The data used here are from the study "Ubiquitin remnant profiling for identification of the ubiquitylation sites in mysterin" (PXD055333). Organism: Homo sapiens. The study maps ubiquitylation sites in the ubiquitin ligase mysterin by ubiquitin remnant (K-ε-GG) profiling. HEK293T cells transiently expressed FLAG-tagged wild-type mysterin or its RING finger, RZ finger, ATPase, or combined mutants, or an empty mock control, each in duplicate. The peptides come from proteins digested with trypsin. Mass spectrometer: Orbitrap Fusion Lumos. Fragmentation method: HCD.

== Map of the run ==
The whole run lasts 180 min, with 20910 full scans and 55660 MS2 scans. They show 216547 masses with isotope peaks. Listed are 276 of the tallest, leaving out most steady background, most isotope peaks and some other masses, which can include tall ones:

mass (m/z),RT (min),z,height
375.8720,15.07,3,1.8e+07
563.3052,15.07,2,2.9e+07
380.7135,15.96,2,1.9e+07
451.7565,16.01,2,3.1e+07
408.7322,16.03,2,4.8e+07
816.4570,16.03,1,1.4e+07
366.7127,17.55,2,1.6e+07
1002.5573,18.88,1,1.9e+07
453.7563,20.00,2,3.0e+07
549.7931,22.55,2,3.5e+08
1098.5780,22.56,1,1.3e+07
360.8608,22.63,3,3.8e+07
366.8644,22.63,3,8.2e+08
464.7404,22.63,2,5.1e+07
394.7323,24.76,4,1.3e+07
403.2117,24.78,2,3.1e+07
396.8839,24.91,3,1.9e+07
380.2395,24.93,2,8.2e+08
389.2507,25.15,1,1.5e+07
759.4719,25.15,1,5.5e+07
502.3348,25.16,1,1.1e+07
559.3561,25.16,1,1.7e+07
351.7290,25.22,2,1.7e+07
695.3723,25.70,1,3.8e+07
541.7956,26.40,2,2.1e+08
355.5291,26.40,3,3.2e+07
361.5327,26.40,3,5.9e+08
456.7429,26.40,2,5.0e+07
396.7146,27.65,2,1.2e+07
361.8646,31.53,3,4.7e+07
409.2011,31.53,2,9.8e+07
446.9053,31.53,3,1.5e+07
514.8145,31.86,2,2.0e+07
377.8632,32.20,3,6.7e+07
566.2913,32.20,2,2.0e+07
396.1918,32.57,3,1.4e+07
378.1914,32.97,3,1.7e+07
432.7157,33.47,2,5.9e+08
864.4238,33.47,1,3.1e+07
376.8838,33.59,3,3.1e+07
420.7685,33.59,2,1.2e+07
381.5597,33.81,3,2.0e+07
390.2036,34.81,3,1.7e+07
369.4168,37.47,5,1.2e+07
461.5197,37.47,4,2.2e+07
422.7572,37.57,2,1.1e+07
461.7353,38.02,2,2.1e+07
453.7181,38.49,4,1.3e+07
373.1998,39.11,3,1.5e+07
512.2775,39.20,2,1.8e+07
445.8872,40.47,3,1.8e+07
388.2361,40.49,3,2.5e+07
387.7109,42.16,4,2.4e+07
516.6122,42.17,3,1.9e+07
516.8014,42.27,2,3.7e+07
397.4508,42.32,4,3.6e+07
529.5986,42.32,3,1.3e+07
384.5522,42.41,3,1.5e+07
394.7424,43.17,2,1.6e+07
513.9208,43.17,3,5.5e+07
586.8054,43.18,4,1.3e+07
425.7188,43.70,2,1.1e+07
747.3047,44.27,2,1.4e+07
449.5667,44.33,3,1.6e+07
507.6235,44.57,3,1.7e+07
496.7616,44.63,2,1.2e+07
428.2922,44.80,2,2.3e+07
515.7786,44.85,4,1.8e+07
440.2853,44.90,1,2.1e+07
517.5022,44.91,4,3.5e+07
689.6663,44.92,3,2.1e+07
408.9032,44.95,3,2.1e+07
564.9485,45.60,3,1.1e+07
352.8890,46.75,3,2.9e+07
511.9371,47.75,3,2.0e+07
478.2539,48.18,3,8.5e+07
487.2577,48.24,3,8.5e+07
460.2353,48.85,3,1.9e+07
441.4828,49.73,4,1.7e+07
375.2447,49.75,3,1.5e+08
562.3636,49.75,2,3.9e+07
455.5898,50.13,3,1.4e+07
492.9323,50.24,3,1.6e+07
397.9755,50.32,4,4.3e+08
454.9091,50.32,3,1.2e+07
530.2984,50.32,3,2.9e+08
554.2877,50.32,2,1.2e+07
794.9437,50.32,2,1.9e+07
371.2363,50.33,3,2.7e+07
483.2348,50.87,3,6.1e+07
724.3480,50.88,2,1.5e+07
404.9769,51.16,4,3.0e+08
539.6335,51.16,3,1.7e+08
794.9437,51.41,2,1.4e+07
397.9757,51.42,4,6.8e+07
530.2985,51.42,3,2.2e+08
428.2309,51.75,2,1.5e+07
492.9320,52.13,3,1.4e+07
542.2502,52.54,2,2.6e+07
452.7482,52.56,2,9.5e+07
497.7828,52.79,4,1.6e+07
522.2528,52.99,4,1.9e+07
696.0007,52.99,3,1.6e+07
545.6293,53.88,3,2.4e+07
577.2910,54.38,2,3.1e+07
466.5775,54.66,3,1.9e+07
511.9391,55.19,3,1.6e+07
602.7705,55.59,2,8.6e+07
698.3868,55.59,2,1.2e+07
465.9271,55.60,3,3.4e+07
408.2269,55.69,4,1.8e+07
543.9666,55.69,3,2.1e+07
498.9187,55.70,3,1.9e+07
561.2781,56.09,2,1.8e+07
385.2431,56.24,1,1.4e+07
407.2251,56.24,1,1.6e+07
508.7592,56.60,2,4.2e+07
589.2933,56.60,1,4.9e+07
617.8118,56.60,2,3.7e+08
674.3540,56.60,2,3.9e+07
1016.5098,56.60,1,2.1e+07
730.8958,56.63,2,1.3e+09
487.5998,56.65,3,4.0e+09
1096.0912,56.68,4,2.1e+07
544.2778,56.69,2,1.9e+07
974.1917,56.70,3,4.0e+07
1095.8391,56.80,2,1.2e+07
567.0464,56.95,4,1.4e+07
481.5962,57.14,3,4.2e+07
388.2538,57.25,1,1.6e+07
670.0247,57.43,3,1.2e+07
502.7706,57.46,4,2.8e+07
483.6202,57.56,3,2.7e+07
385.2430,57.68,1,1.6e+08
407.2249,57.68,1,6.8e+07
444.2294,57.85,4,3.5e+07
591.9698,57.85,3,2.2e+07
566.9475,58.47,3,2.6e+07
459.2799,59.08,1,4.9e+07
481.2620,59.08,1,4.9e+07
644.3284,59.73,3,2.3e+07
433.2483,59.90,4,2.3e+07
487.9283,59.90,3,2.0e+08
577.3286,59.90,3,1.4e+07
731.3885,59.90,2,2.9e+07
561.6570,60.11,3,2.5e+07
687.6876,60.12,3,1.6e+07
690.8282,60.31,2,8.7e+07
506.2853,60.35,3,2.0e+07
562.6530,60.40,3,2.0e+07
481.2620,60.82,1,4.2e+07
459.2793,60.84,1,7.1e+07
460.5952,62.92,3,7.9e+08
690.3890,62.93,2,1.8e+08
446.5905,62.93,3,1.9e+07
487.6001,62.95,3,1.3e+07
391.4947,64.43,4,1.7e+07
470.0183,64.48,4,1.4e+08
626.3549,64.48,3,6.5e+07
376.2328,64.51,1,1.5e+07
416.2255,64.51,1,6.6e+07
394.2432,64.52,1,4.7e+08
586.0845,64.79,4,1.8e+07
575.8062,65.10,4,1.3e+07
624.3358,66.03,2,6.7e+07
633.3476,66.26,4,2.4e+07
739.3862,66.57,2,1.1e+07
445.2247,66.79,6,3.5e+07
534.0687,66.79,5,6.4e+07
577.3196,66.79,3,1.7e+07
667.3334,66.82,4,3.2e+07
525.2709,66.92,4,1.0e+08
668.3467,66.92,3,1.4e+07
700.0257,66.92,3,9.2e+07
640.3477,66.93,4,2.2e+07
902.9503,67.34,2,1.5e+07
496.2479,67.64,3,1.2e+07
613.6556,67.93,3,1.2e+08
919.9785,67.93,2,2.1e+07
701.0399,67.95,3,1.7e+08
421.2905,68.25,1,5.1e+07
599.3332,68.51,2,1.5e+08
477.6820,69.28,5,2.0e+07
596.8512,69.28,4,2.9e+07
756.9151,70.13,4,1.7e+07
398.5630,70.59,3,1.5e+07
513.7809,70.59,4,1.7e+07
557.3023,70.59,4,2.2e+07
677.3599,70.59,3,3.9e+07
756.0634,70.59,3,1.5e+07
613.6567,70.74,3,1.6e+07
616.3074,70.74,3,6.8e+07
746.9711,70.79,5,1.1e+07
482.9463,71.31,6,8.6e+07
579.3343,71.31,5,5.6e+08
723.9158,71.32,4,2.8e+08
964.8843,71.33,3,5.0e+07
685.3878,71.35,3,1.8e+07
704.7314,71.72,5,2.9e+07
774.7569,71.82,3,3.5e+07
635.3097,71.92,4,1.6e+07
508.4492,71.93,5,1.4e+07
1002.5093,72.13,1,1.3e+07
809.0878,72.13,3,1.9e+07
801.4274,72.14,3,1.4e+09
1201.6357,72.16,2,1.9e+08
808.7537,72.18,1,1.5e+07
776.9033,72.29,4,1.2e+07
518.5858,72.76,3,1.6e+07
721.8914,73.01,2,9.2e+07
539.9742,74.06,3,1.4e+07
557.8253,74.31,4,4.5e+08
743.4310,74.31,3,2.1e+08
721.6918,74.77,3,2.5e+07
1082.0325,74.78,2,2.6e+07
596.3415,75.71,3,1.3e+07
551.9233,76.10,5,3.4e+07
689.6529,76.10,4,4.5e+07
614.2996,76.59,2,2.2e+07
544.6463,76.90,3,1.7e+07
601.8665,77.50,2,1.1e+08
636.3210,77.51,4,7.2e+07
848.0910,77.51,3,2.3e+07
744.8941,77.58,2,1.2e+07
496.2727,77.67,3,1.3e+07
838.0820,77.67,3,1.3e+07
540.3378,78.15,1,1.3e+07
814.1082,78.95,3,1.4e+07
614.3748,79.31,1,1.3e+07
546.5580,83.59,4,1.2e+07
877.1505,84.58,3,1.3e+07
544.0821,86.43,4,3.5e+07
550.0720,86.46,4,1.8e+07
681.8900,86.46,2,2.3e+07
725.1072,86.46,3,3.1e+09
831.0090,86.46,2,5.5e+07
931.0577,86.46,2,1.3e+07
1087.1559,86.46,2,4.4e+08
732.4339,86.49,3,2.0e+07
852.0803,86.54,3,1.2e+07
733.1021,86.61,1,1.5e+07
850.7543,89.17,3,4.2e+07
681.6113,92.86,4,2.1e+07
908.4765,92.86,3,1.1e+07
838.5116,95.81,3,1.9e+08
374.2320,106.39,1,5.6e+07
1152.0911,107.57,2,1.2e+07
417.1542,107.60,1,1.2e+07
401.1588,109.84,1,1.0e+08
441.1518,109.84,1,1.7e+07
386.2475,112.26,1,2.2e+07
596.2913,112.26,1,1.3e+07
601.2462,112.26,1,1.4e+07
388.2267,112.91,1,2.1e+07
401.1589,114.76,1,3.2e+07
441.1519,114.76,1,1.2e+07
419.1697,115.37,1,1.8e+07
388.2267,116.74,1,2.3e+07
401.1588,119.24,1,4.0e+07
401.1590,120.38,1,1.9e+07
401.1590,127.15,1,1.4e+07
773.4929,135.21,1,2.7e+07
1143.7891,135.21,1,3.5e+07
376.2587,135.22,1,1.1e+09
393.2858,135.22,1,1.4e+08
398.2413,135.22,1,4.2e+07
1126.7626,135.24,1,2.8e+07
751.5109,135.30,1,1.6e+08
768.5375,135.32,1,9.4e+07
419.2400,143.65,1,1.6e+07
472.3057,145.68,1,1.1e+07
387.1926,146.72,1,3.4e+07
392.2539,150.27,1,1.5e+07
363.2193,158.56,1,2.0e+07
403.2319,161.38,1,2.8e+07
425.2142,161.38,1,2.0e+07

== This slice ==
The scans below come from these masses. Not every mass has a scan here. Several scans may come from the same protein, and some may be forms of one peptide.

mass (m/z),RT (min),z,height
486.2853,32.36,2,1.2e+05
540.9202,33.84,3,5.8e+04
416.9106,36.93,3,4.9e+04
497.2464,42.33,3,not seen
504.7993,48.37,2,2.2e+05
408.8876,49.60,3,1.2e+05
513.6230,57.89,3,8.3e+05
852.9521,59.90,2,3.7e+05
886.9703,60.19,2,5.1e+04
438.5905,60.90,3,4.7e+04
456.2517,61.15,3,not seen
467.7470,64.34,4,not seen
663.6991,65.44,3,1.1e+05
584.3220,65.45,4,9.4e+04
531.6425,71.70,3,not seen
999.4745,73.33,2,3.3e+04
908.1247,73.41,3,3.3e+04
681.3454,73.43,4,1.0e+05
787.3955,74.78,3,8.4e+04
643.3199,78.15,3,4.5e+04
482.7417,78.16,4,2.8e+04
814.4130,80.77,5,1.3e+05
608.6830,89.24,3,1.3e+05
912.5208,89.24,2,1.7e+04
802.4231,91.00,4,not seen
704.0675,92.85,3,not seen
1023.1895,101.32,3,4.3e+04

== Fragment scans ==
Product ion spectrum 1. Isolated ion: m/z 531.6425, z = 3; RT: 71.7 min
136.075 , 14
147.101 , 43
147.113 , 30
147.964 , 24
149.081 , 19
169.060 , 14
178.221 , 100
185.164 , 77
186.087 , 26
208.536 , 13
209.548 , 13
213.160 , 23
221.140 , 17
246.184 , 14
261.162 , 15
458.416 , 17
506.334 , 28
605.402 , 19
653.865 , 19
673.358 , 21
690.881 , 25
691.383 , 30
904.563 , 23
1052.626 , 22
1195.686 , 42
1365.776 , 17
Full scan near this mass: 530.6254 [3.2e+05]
Peaks accounted for: y1 +K = 147.113; y2 +V = 246.184; y4 +FL = 506.334; y5 +V = 605.402; y7 +GK(+114.04) = 904.563; y10 +GSF = 1195.686; y12++ +GQ = 690.881; b2 +VL = 213.160; y11-NH3++ = 653.865; a2 = 185.164; int. GQ = 186.087; int. FL = 261.162; y12++ M+1 = 691.383
Shortlist:
  VLGQGSFGK(+114.04)VFLVK	0.99
Source protein: Ribosomal protein S6 kinase alpha-3 (RPS6KA3, P51812)

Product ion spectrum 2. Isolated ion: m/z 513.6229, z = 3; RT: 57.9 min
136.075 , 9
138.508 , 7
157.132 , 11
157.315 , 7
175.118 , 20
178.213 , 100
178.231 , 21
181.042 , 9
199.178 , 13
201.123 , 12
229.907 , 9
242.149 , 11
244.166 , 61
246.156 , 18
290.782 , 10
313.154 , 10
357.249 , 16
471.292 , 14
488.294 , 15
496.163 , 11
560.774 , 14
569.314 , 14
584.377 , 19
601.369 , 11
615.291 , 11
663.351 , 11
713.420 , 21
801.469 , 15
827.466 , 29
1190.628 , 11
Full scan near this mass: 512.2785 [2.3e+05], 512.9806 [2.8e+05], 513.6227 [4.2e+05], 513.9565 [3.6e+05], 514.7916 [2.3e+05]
Peaks accounted for: y2 +PK = 244.166; y3 +L = 357.249; y4 +N = 471.292; y5 +L = 584.377; y6 +E = 713.420; y7 +N = 827.466; b2 +IQ = 242.149
Shortlist:
  IQK(+114.04)DINELNLPK	0.99
Source protein: NEDD8-conjugating enzyme Ubc12 (UBE2M, P61081)

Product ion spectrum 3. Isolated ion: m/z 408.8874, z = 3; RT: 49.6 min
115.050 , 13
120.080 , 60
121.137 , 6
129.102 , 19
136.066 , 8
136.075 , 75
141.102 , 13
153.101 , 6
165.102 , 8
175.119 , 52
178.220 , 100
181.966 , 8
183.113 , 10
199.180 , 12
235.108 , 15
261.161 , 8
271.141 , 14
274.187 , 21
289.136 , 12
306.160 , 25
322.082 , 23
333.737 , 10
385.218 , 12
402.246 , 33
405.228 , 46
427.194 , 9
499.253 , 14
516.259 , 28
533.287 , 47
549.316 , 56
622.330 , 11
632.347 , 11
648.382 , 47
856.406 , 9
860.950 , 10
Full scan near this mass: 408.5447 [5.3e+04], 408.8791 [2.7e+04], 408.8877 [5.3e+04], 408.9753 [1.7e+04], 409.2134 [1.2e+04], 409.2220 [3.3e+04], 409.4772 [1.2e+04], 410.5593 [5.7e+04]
Peaks accounted for: y1 +R = 175.119; y2 +V = 274.187; y3 +Q = 402.246; y4 +F = 549.316; y5 +V = 648.382; b2 +GG = 115.050; b5++ +YGK(+114.04) = 289.136; y3-NH3 = 385.218; imm. F = 120.080; imm. Y = 136.075
Shortlist:
  GGYGK(+114.04)VFQVR	0.99
Source protein: Ribosomal protein S6 kinase beta-2 (RPS6KB2, Q9UBS0) (or a close relative)

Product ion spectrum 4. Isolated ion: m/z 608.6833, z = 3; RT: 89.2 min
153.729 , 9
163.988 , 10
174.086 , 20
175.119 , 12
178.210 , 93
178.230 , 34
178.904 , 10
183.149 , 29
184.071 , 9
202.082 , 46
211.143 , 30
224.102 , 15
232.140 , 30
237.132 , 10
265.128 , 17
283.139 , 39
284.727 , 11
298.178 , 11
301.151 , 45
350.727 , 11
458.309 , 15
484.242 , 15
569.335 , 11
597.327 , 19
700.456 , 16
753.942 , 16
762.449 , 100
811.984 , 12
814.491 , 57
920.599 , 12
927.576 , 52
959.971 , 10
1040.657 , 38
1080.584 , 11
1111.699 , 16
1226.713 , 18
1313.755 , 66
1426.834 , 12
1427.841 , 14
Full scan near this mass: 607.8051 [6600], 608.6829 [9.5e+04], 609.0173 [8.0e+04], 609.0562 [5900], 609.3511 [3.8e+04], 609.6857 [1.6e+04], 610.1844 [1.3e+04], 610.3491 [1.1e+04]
Peaks accounted for: y1 +R = 175.119; y2 +G = 232.140; y4 +LI = 458.309; y5++ +K(+114.04) = 350.727; y6 +N = 814.491; y7 +L = 927.576; y8 +L = 1040.657; y9 +A = 1111.699; y10 +D = 1226.713; y11 +S = 1313.755; y12 +L = 1426.834; y13++ +P = 762.449; y14++ +V = 811.984; b2 +NS = 202.082; b3 +V = 301.151; y13-NH3++ = 753.942; b2-H2O = 184.071; b3-H2O = 283.139; a2 = 174.086; int. PL-CO = 183.149; int. PL = 211.143; int. PLS = 298.178; int. PLSDA = 484.242; int. PLSDAL = 597.327; y12 M+1 = 1427.841
Shortlist:
  NSVPLSDALLNK(+114.04)LIGR	0.99
Source protein: Dual specificity protein kinase TTK (TTK, P33981)

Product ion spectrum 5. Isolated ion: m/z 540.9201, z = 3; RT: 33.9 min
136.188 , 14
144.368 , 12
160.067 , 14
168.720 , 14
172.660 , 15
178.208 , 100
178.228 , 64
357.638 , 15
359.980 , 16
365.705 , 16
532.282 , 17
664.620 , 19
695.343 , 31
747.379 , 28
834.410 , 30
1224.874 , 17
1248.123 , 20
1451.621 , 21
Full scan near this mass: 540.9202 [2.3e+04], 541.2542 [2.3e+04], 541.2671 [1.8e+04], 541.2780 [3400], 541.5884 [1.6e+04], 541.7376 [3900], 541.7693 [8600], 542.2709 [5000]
Peaks accounted for: y6 = 747.379; y7 +S = 834.410
Shortlist:
  EQVAEETSGDSK(+114.04)AR	0.60
Source protein: Replication factor C subunit 1 (RFC1, P35251), if the peptide is right

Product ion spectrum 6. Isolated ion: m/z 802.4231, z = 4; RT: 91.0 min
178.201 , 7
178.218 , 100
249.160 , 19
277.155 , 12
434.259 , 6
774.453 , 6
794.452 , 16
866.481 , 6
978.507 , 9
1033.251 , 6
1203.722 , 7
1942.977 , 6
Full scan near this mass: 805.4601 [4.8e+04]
Peaks accounted for: y4 = 434.259; y10 = 1203.722; y14++ = 794.452; y16++ +GS = 866.481; b2 +LY = 277.155; a2 = 249.160
Shortlist:
  LYEVAIDGKEEDLGSPTGELTSK(+114.04)ILSSIK	0.60
Source protein: Nonsense-mediated mRNA decay factor SMG8 (SMG8, Q8ND04), if the peptide is right

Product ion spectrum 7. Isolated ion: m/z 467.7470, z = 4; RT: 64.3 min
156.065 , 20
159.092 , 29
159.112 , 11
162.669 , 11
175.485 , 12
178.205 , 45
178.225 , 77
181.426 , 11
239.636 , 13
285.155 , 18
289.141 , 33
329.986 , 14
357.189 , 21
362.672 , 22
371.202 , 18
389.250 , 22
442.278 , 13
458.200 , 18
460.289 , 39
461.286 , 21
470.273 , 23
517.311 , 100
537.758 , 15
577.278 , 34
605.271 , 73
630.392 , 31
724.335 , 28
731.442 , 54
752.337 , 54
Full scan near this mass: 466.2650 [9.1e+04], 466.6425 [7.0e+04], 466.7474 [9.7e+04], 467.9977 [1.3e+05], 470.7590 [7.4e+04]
Peaks accounted for: y2 +K(+114.04)K = 389.250; y3 +A = 460.289; y4 +G = 517.311; y5 +L = 630.392; y6 +T = 731.442; b4 = 458.200; b5 +F = 605.271; b6 +F = 752.337; y3-H2O = 442.278; a5 = 577.278; int. NGL = 285.155; int. GAK(+114.04) = 371.202
Shortlist:
  DREGFFTNGLTLGAK(+114.04)K	0.99
Source protein: Isoform IIb of Profilin-2 (PFN2, P35080-2) (or a close relative)

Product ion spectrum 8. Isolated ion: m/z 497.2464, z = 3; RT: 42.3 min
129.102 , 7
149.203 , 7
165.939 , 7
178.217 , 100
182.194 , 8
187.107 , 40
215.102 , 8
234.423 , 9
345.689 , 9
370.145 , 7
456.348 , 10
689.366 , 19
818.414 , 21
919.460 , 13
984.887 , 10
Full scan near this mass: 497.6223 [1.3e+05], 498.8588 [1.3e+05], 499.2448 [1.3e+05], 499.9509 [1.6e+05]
Peaks accounted for: y5 = 689.366; y6 +E = 818.414; y7 +T = 919.460; b2 +DV = 215.102; a2 = 187.107
Shortlist:
  DVAGLDTEGSK(+114.04)QR	0.90
Source protein: C-Jun-amino-terminal kinase-interacting protein 4 (SPAG9, O60271)

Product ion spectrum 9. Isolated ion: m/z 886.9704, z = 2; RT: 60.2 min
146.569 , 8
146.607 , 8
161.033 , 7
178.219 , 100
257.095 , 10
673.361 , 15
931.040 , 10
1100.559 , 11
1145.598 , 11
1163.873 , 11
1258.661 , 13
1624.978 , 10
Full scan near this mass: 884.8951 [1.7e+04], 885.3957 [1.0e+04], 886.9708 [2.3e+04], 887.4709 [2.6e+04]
Peaks accounted for: y6 = 673.361; y9 +TEK(+114.04) = 1145.598; y10 +L = 1258.661; b9 = 1100.559
Shortlist:
  VLAAC(+57.02)LTEK(+114.04)GAEQLR	0.60
Source protein: 17-beta-hydroxysteroid dehydrogenase type 6 (HSD17B6, O14756) (or a close relative), if the peptide is right

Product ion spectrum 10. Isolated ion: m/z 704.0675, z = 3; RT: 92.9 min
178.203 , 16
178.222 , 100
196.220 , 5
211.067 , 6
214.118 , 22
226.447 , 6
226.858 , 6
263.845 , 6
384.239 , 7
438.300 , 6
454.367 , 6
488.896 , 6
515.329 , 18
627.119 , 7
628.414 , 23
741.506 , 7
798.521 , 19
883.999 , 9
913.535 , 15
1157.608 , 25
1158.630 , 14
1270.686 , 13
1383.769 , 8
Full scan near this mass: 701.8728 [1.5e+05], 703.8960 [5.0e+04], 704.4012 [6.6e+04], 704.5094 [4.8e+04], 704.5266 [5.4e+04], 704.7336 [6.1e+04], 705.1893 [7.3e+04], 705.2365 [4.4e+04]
Peaks accounted for: y4 = 515.329; y5 +L = 628.414; y6 +L = 741.506; y7 +G = 798.521; y8 +D = 913.535; y10 +DE = 1157.608; y11 +I = 1270.686; y12 +I = 1383.769; b3 +AAA = 214.118; y15-NH3++ = 883.999
Shortlist:
  AAALGTK(+114.04)IIDEDGLLNLIR	0.99
Source protein: Replication factor C subunit 1 (RFC1, P35251)

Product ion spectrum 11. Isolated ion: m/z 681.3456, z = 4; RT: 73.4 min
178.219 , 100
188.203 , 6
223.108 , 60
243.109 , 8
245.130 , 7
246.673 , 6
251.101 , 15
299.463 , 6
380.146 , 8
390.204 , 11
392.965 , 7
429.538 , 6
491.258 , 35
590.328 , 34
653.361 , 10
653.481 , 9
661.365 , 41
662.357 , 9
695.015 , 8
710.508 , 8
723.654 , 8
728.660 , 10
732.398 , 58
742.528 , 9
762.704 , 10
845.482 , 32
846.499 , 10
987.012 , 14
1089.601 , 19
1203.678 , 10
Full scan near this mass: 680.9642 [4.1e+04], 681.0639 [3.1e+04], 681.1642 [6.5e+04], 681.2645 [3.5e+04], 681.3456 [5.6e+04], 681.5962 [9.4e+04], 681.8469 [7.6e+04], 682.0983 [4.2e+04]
Peaks accounted for: y3 +TNR = 390.204; y4 +T = 491.258; y5 +V = 590.328; y6 +A = 661.365; y7 +A = 732.398; y8 +L = 845.482; y10 +PF = 1089.601; y17++ = 987.012; b2 +SY = 251.101; b3 +E = 380.146; a2 = 223.108; int. NQ = 243.109; int. PF = 245.130
Shortlist:
  SYENQKPPFDAK(+114.04)NPFLAAVTTNR	0.85
Source protein: NADPH--cytochrome P450 reductase (POR, P16435)

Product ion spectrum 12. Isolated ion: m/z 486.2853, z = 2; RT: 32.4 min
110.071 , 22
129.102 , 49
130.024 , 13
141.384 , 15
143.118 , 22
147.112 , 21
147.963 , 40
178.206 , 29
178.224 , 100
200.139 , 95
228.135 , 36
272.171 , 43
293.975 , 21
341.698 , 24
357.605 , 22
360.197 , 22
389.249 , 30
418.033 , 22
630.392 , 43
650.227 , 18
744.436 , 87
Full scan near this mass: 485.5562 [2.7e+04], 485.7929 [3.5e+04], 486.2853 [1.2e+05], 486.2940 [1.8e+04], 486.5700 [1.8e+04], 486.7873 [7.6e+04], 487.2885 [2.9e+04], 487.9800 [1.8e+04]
Peaks accounted for: y1 +K = 147.112; y2 +K(+114.04) = 389.249; y4 +LQ = 630.392; y5 +N = 744.436; b2 +NL = 228.135; y1-H2O = 129.102; a2 = 200.139
Shortlist:
  NLNLQK(+114.04)K	0.98
Source protein: Dual specificity protein kinase TTK (TTK, P33981)

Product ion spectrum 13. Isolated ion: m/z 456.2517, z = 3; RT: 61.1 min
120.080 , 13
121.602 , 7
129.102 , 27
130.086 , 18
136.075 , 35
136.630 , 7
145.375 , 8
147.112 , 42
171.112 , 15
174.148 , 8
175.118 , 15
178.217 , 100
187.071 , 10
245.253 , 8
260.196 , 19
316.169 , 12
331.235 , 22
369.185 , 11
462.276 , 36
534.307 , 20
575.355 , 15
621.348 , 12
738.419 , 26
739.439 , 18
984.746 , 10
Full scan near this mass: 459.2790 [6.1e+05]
Peaks accounted for: y1 +K = 147.112; y2 +L = 260.196; y3 +A = 331.235; y4 +M = 462.276; y5 +L = 575.355; y6 +Y = 738.419; y8++ +SK(+114.04) = 534.307; b2 +LG = 171.112; y1-H2O = 129.102; y1-NH3 = 130.086; int. GE = 187.071; int. LMA = 316.169; imm. Y = 136.075
Shortlist:
  LGESK(+114.04)YLMALK	0.99
Source protein: Methionine aminopeptidase 2 (METAP2, P50579)

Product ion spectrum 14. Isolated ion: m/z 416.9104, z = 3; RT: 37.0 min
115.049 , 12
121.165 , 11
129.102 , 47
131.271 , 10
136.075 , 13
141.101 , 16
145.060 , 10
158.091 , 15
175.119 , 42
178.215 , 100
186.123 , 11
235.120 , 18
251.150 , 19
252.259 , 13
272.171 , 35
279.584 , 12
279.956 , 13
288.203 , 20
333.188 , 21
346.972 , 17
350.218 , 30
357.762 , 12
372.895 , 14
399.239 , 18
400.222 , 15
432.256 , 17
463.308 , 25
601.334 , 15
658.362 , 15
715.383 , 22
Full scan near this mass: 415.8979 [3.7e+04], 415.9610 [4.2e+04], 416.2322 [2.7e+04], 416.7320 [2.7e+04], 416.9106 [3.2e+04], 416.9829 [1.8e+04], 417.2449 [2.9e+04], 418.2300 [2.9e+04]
Peaks accounted for: y1 +R = 175.119; y2 +P = 272.171; y5 +GSK(+114.04) = 658.362; y6 +G = 715.383; b2 +HL = 251.150; b3 +V = 350.218; y1-NH3 = 158.091
Shortlist:
  HLVLAGGSK(+114.04)PR	0.99
Source protein: Transcription elongation factor SPT5 (SUPT5H, O00267)

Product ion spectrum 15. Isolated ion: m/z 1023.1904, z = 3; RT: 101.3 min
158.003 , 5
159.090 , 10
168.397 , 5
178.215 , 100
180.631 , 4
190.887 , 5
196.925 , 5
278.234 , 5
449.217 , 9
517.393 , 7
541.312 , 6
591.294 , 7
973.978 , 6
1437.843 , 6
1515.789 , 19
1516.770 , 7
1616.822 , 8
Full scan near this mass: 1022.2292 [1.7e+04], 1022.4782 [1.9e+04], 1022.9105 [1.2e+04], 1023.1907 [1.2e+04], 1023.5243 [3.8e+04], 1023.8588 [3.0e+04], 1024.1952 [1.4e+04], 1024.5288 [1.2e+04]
Peaks accounted for: y12 = 1515.789; y13 +T = 1616.822; b3 +YVW = 449.217; b5 +AA = 591.294; imm. W = 159.090
Shortlist:
  YVWAATAGGVFQSITPIEIDM(+15.99)IVGK(+114.04)DR	0.60
Source protein: Isoform IIb of Profilin-2 (PFN2, P35080-2) (or a close relative), if the peptide is right

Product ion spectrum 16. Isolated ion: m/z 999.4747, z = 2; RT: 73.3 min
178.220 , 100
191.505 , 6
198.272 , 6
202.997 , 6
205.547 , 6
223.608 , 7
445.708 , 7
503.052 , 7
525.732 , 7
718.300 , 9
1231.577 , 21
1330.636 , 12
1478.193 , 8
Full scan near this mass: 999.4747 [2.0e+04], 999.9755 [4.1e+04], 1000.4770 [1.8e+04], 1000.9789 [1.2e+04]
Peaks accounted for: y5 = 718.300; y10 = 1231.577; y11 +V = 1330.636
Shortlist:
  (-17.03)-QQGK(+114.04)EVGETLLYYGC(+57.02)R	0.60
Source protein: NADPH--cytochrome P450 reductase (POR, P16435), if the peptide is right

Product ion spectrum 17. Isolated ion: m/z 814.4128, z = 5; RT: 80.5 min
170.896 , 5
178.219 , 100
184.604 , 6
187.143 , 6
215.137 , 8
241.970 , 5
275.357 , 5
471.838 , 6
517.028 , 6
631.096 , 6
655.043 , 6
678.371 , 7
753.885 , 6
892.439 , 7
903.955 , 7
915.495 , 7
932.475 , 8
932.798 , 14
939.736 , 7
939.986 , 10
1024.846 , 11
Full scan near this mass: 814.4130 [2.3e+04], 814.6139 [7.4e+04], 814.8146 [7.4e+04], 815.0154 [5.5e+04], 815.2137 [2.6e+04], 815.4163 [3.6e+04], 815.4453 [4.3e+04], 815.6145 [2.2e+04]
Peaks accounted for: none made
Shortlist: not identified

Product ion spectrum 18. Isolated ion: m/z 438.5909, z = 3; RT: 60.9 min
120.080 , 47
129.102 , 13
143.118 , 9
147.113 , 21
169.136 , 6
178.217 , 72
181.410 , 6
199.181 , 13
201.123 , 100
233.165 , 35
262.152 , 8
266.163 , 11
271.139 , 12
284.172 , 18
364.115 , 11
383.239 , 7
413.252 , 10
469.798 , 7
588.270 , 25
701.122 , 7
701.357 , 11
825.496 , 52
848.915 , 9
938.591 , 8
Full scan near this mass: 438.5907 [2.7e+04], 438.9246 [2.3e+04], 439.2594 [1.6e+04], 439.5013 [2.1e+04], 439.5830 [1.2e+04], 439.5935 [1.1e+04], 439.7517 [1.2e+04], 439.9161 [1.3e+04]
Peaks accounted for: y1 +K = 147.113; y2 +H = 284.172; y3 +V = 383.239; y6 +SK(+114.04)I = 825.496; y6++ = 413.252; y7 +I = 938.591; y7++ = 469.798; y1-H2O = 129.102; y2-H2O = 266.163; a2 = 201.123; imm. F = 120.080
Shortlist:
  DIFISK(+114.04)IVHK	0.99
Source protein: Leukocyte elastase inhibitor (SERPINB1, P30740)

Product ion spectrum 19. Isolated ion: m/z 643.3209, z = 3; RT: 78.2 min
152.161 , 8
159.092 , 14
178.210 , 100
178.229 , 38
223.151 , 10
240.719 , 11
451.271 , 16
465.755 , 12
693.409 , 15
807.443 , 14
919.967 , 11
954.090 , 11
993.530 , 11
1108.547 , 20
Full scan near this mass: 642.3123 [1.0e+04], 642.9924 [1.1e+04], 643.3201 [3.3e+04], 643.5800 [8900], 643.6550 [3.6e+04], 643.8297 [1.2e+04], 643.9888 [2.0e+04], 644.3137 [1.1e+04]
Peaks accounted for: y3 +LYR = 451.271; y4 +K(+114.04) = 693.409; y5 +N = 807.443; y6 +W = 993.530; y7 +D = 1108.547; imm. W = 159.092
Shortlist:
  HSFFSTIDWNK(+114.04)LYR	0.90
Source protein: Ribosomal protein S6 kinase alpha-3 (RPS6KA3, P51812)

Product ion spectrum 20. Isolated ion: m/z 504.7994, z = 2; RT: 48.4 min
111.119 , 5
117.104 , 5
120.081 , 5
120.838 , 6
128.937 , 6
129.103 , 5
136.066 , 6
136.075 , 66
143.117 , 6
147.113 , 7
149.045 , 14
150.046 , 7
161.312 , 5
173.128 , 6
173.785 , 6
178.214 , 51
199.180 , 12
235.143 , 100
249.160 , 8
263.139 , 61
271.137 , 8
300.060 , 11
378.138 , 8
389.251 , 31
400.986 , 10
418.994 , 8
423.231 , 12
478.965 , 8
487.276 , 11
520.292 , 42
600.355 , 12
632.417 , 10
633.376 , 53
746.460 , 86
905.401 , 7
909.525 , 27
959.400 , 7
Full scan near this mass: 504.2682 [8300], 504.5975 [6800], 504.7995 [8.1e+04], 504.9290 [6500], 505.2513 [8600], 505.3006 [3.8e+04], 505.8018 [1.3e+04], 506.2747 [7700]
Peaks accounted for: y1 +K = 147.113; y2 +K(+114.04) = 389.251; y3 +M = 520.292; y4 +L = 633.376; y5 +L = 746.460; y6 +Y = 909.525; b2 +VY = 263.139; y1-H2O = 129.103; b6-NH3++ = 423.231; a2 = 235.143; int. LLMK(+114.04) = 600.355; imm. Y = 136.075
Shortlist:
  VYLLMK(+114.04)K	0.98
Source protein: DNA-directed RNA polymerases I, II, and III subunit RPABC3 (POLR2H, P52434)

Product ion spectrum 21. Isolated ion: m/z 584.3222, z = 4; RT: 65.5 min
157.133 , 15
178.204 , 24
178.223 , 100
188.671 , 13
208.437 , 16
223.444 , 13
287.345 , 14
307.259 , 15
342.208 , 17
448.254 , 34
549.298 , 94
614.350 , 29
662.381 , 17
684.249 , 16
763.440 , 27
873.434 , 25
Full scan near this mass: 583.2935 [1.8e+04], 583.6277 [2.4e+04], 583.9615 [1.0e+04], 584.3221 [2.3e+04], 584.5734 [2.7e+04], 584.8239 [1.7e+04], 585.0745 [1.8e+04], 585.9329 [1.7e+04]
Peaks accounted for: y4 = 448.254; y5 +T = 549.298; y6 +L = 662.381; b5 = 614.350
Shortlist:
  KKEEVPEFTK(+114.04)IQTLTSSVR	0.80
Source protein: NADPH--cytochrome P450 reductase (POR, P16435), if the peptide is right

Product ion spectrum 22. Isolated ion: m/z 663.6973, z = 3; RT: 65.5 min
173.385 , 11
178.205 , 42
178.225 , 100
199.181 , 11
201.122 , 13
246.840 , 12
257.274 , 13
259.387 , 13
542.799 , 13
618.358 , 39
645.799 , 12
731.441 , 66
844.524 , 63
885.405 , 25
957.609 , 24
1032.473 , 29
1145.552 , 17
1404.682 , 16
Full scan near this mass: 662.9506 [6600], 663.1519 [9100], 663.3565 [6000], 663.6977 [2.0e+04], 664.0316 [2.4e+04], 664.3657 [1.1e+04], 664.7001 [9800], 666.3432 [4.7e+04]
Peaks accounted for: y5 = 618.358; y6 +L = 731.441; y7 +L = 844.524; y8 +L = 957.609; b2 +VT = 201.122; b8 = 885.405; b9 +F = 1032.473; b10 +L = 1145.552
Shortlist:
  VTGQNQEQFLLLAK(+114.04)SAK	0.85
Source protein: COP9 signalosome complex subunit 7a (COPS7A, Q9UBW8)

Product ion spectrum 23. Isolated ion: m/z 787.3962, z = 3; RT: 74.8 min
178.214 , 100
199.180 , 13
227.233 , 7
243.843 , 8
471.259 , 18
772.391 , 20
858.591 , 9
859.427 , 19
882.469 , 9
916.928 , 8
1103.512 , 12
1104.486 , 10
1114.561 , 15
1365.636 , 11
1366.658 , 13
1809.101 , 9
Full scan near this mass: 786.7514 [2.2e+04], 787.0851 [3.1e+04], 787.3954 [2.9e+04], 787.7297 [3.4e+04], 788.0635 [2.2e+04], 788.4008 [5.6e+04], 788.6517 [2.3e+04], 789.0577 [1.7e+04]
Peaks accounted for: y7 = 772.391; y8 +S = 859.427; y10 +DE = 1103.512; y12 +YV = 1365.636; b3 +DLK(+114.04) = 471.259; b7 = 882.469; y19-NH3++ = 1114.561
Shortlist:
  DLK(+114.04)PSNILYVDESGNPESIR	0.90
Source protein: Ribosomal protein S6 kinase alpha-3 (RPS6KA3, P51812)

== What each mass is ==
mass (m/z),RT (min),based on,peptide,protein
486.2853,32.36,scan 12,NLNLQK(+114.04)K,TTK
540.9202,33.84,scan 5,EQVAEETSGDSK(+114.04)AR (uncertain),"RFC1, if the peptide is right"
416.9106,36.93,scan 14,HLVLAGGSK(+114.04)PR,SUPT5H
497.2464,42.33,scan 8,DVAGLDTEGSK(+114.04)QR,SPAG9
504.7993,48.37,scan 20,VYLLMK(+114.04)K,POLR2H
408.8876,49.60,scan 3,GGYGK(+114.04)VFQVR,RPS6KB2 (or a close relative)
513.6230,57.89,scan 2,IQK(+114.04)DINELNLPK,UBE2M
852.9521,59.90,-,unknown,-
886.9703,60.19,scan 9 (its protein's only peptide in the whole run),VLAAC(+57.02)LTEK(+114.04)GAEQLR (uncertain),"HSD17B6 (or a close relative), if the peptide is right (rests on one peptide)"
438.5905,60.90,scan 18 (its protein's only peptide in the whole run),DIFISK(+114.04)IVHK,SERPINB1 (rests on one peptide)
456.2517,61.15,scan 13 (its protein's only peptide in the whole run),LGESK(+114.04)YLMALK,METAP2 (rests on one peptide)
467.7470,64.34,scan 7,DREGFFTNGLTLGAK(+114.04)K,PFN2 (or a close relative)
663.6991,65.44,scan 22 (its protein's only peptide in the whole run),VTGQNQEQFLLLAK(+114.04)SAK,COPS7A (rests on one peptide)
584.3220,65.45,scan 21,KKEEVPEFTK(+114.04)IQTLTSSVR (uncertain),"POR, if the peptide is right"
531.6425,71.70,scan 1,VLGQGSFGK(+114.04)VFLVK,RPS6KA3
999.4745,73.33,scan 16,(-17.03)-QQGK(+114.04)EVGETLLYYGC(+57.02)R (uncertain),"POR, if the peptide is right"
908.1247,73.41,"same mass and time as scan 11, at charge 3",SYENQKPPFDAK(+114.04)NPFLAAVTTNR,POR
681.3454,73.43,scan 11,SYENQKPPFDAK(+114.04)NPFLAAVTTNR,POR
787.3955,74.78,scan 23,DLK(+114.04)PSNILYVDESGNPESIR,RPS6KA3
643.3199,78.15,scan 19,HSFFSTIDWNK(+114.04)LYR,RPS6KA3
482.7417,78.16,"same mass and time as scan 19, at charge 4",HSFFSTIDWNK(+114.04)LYR,RPS6KA3
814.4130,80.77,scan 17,unknown,-
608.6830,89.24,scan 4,NSVPLSDALLNK(+114.04)LIGR,TTK
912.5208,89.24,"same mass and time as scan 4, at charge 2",NSVPLSDALLNK(+114.04)LIGR,TTK
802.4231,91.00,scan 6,LYEVAIDGKEEDLGSPTGELTSK(+114.04)ILSSIK (uncertain),"SMG8, if the peptide is right"
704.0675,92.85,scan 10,AAALGTK(+114.04)IIDEDGLLNLIR,RFC1
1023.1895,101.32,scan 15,YVWAATAGGVFQSITPIEIDM(+15.99)IVGK(+114.04)DR (uncertain),"PFN2 (or a close relative), if the peptide is right"

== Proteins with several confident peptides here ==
- Scans 1, 19 and 23: 3 peptides of Ribosomal protein S6 kinase alpha-3 (RPS6KA3, P51812). These scans cover residues 73-86, 324-337 and 539-558 of its 740 residues.
- Scans 4 and 12: 2 peptides of Dual specificity protein kinase TTK (TTK, P33981). These scans cover residues 75-90 and 186-192 of its 857 residues.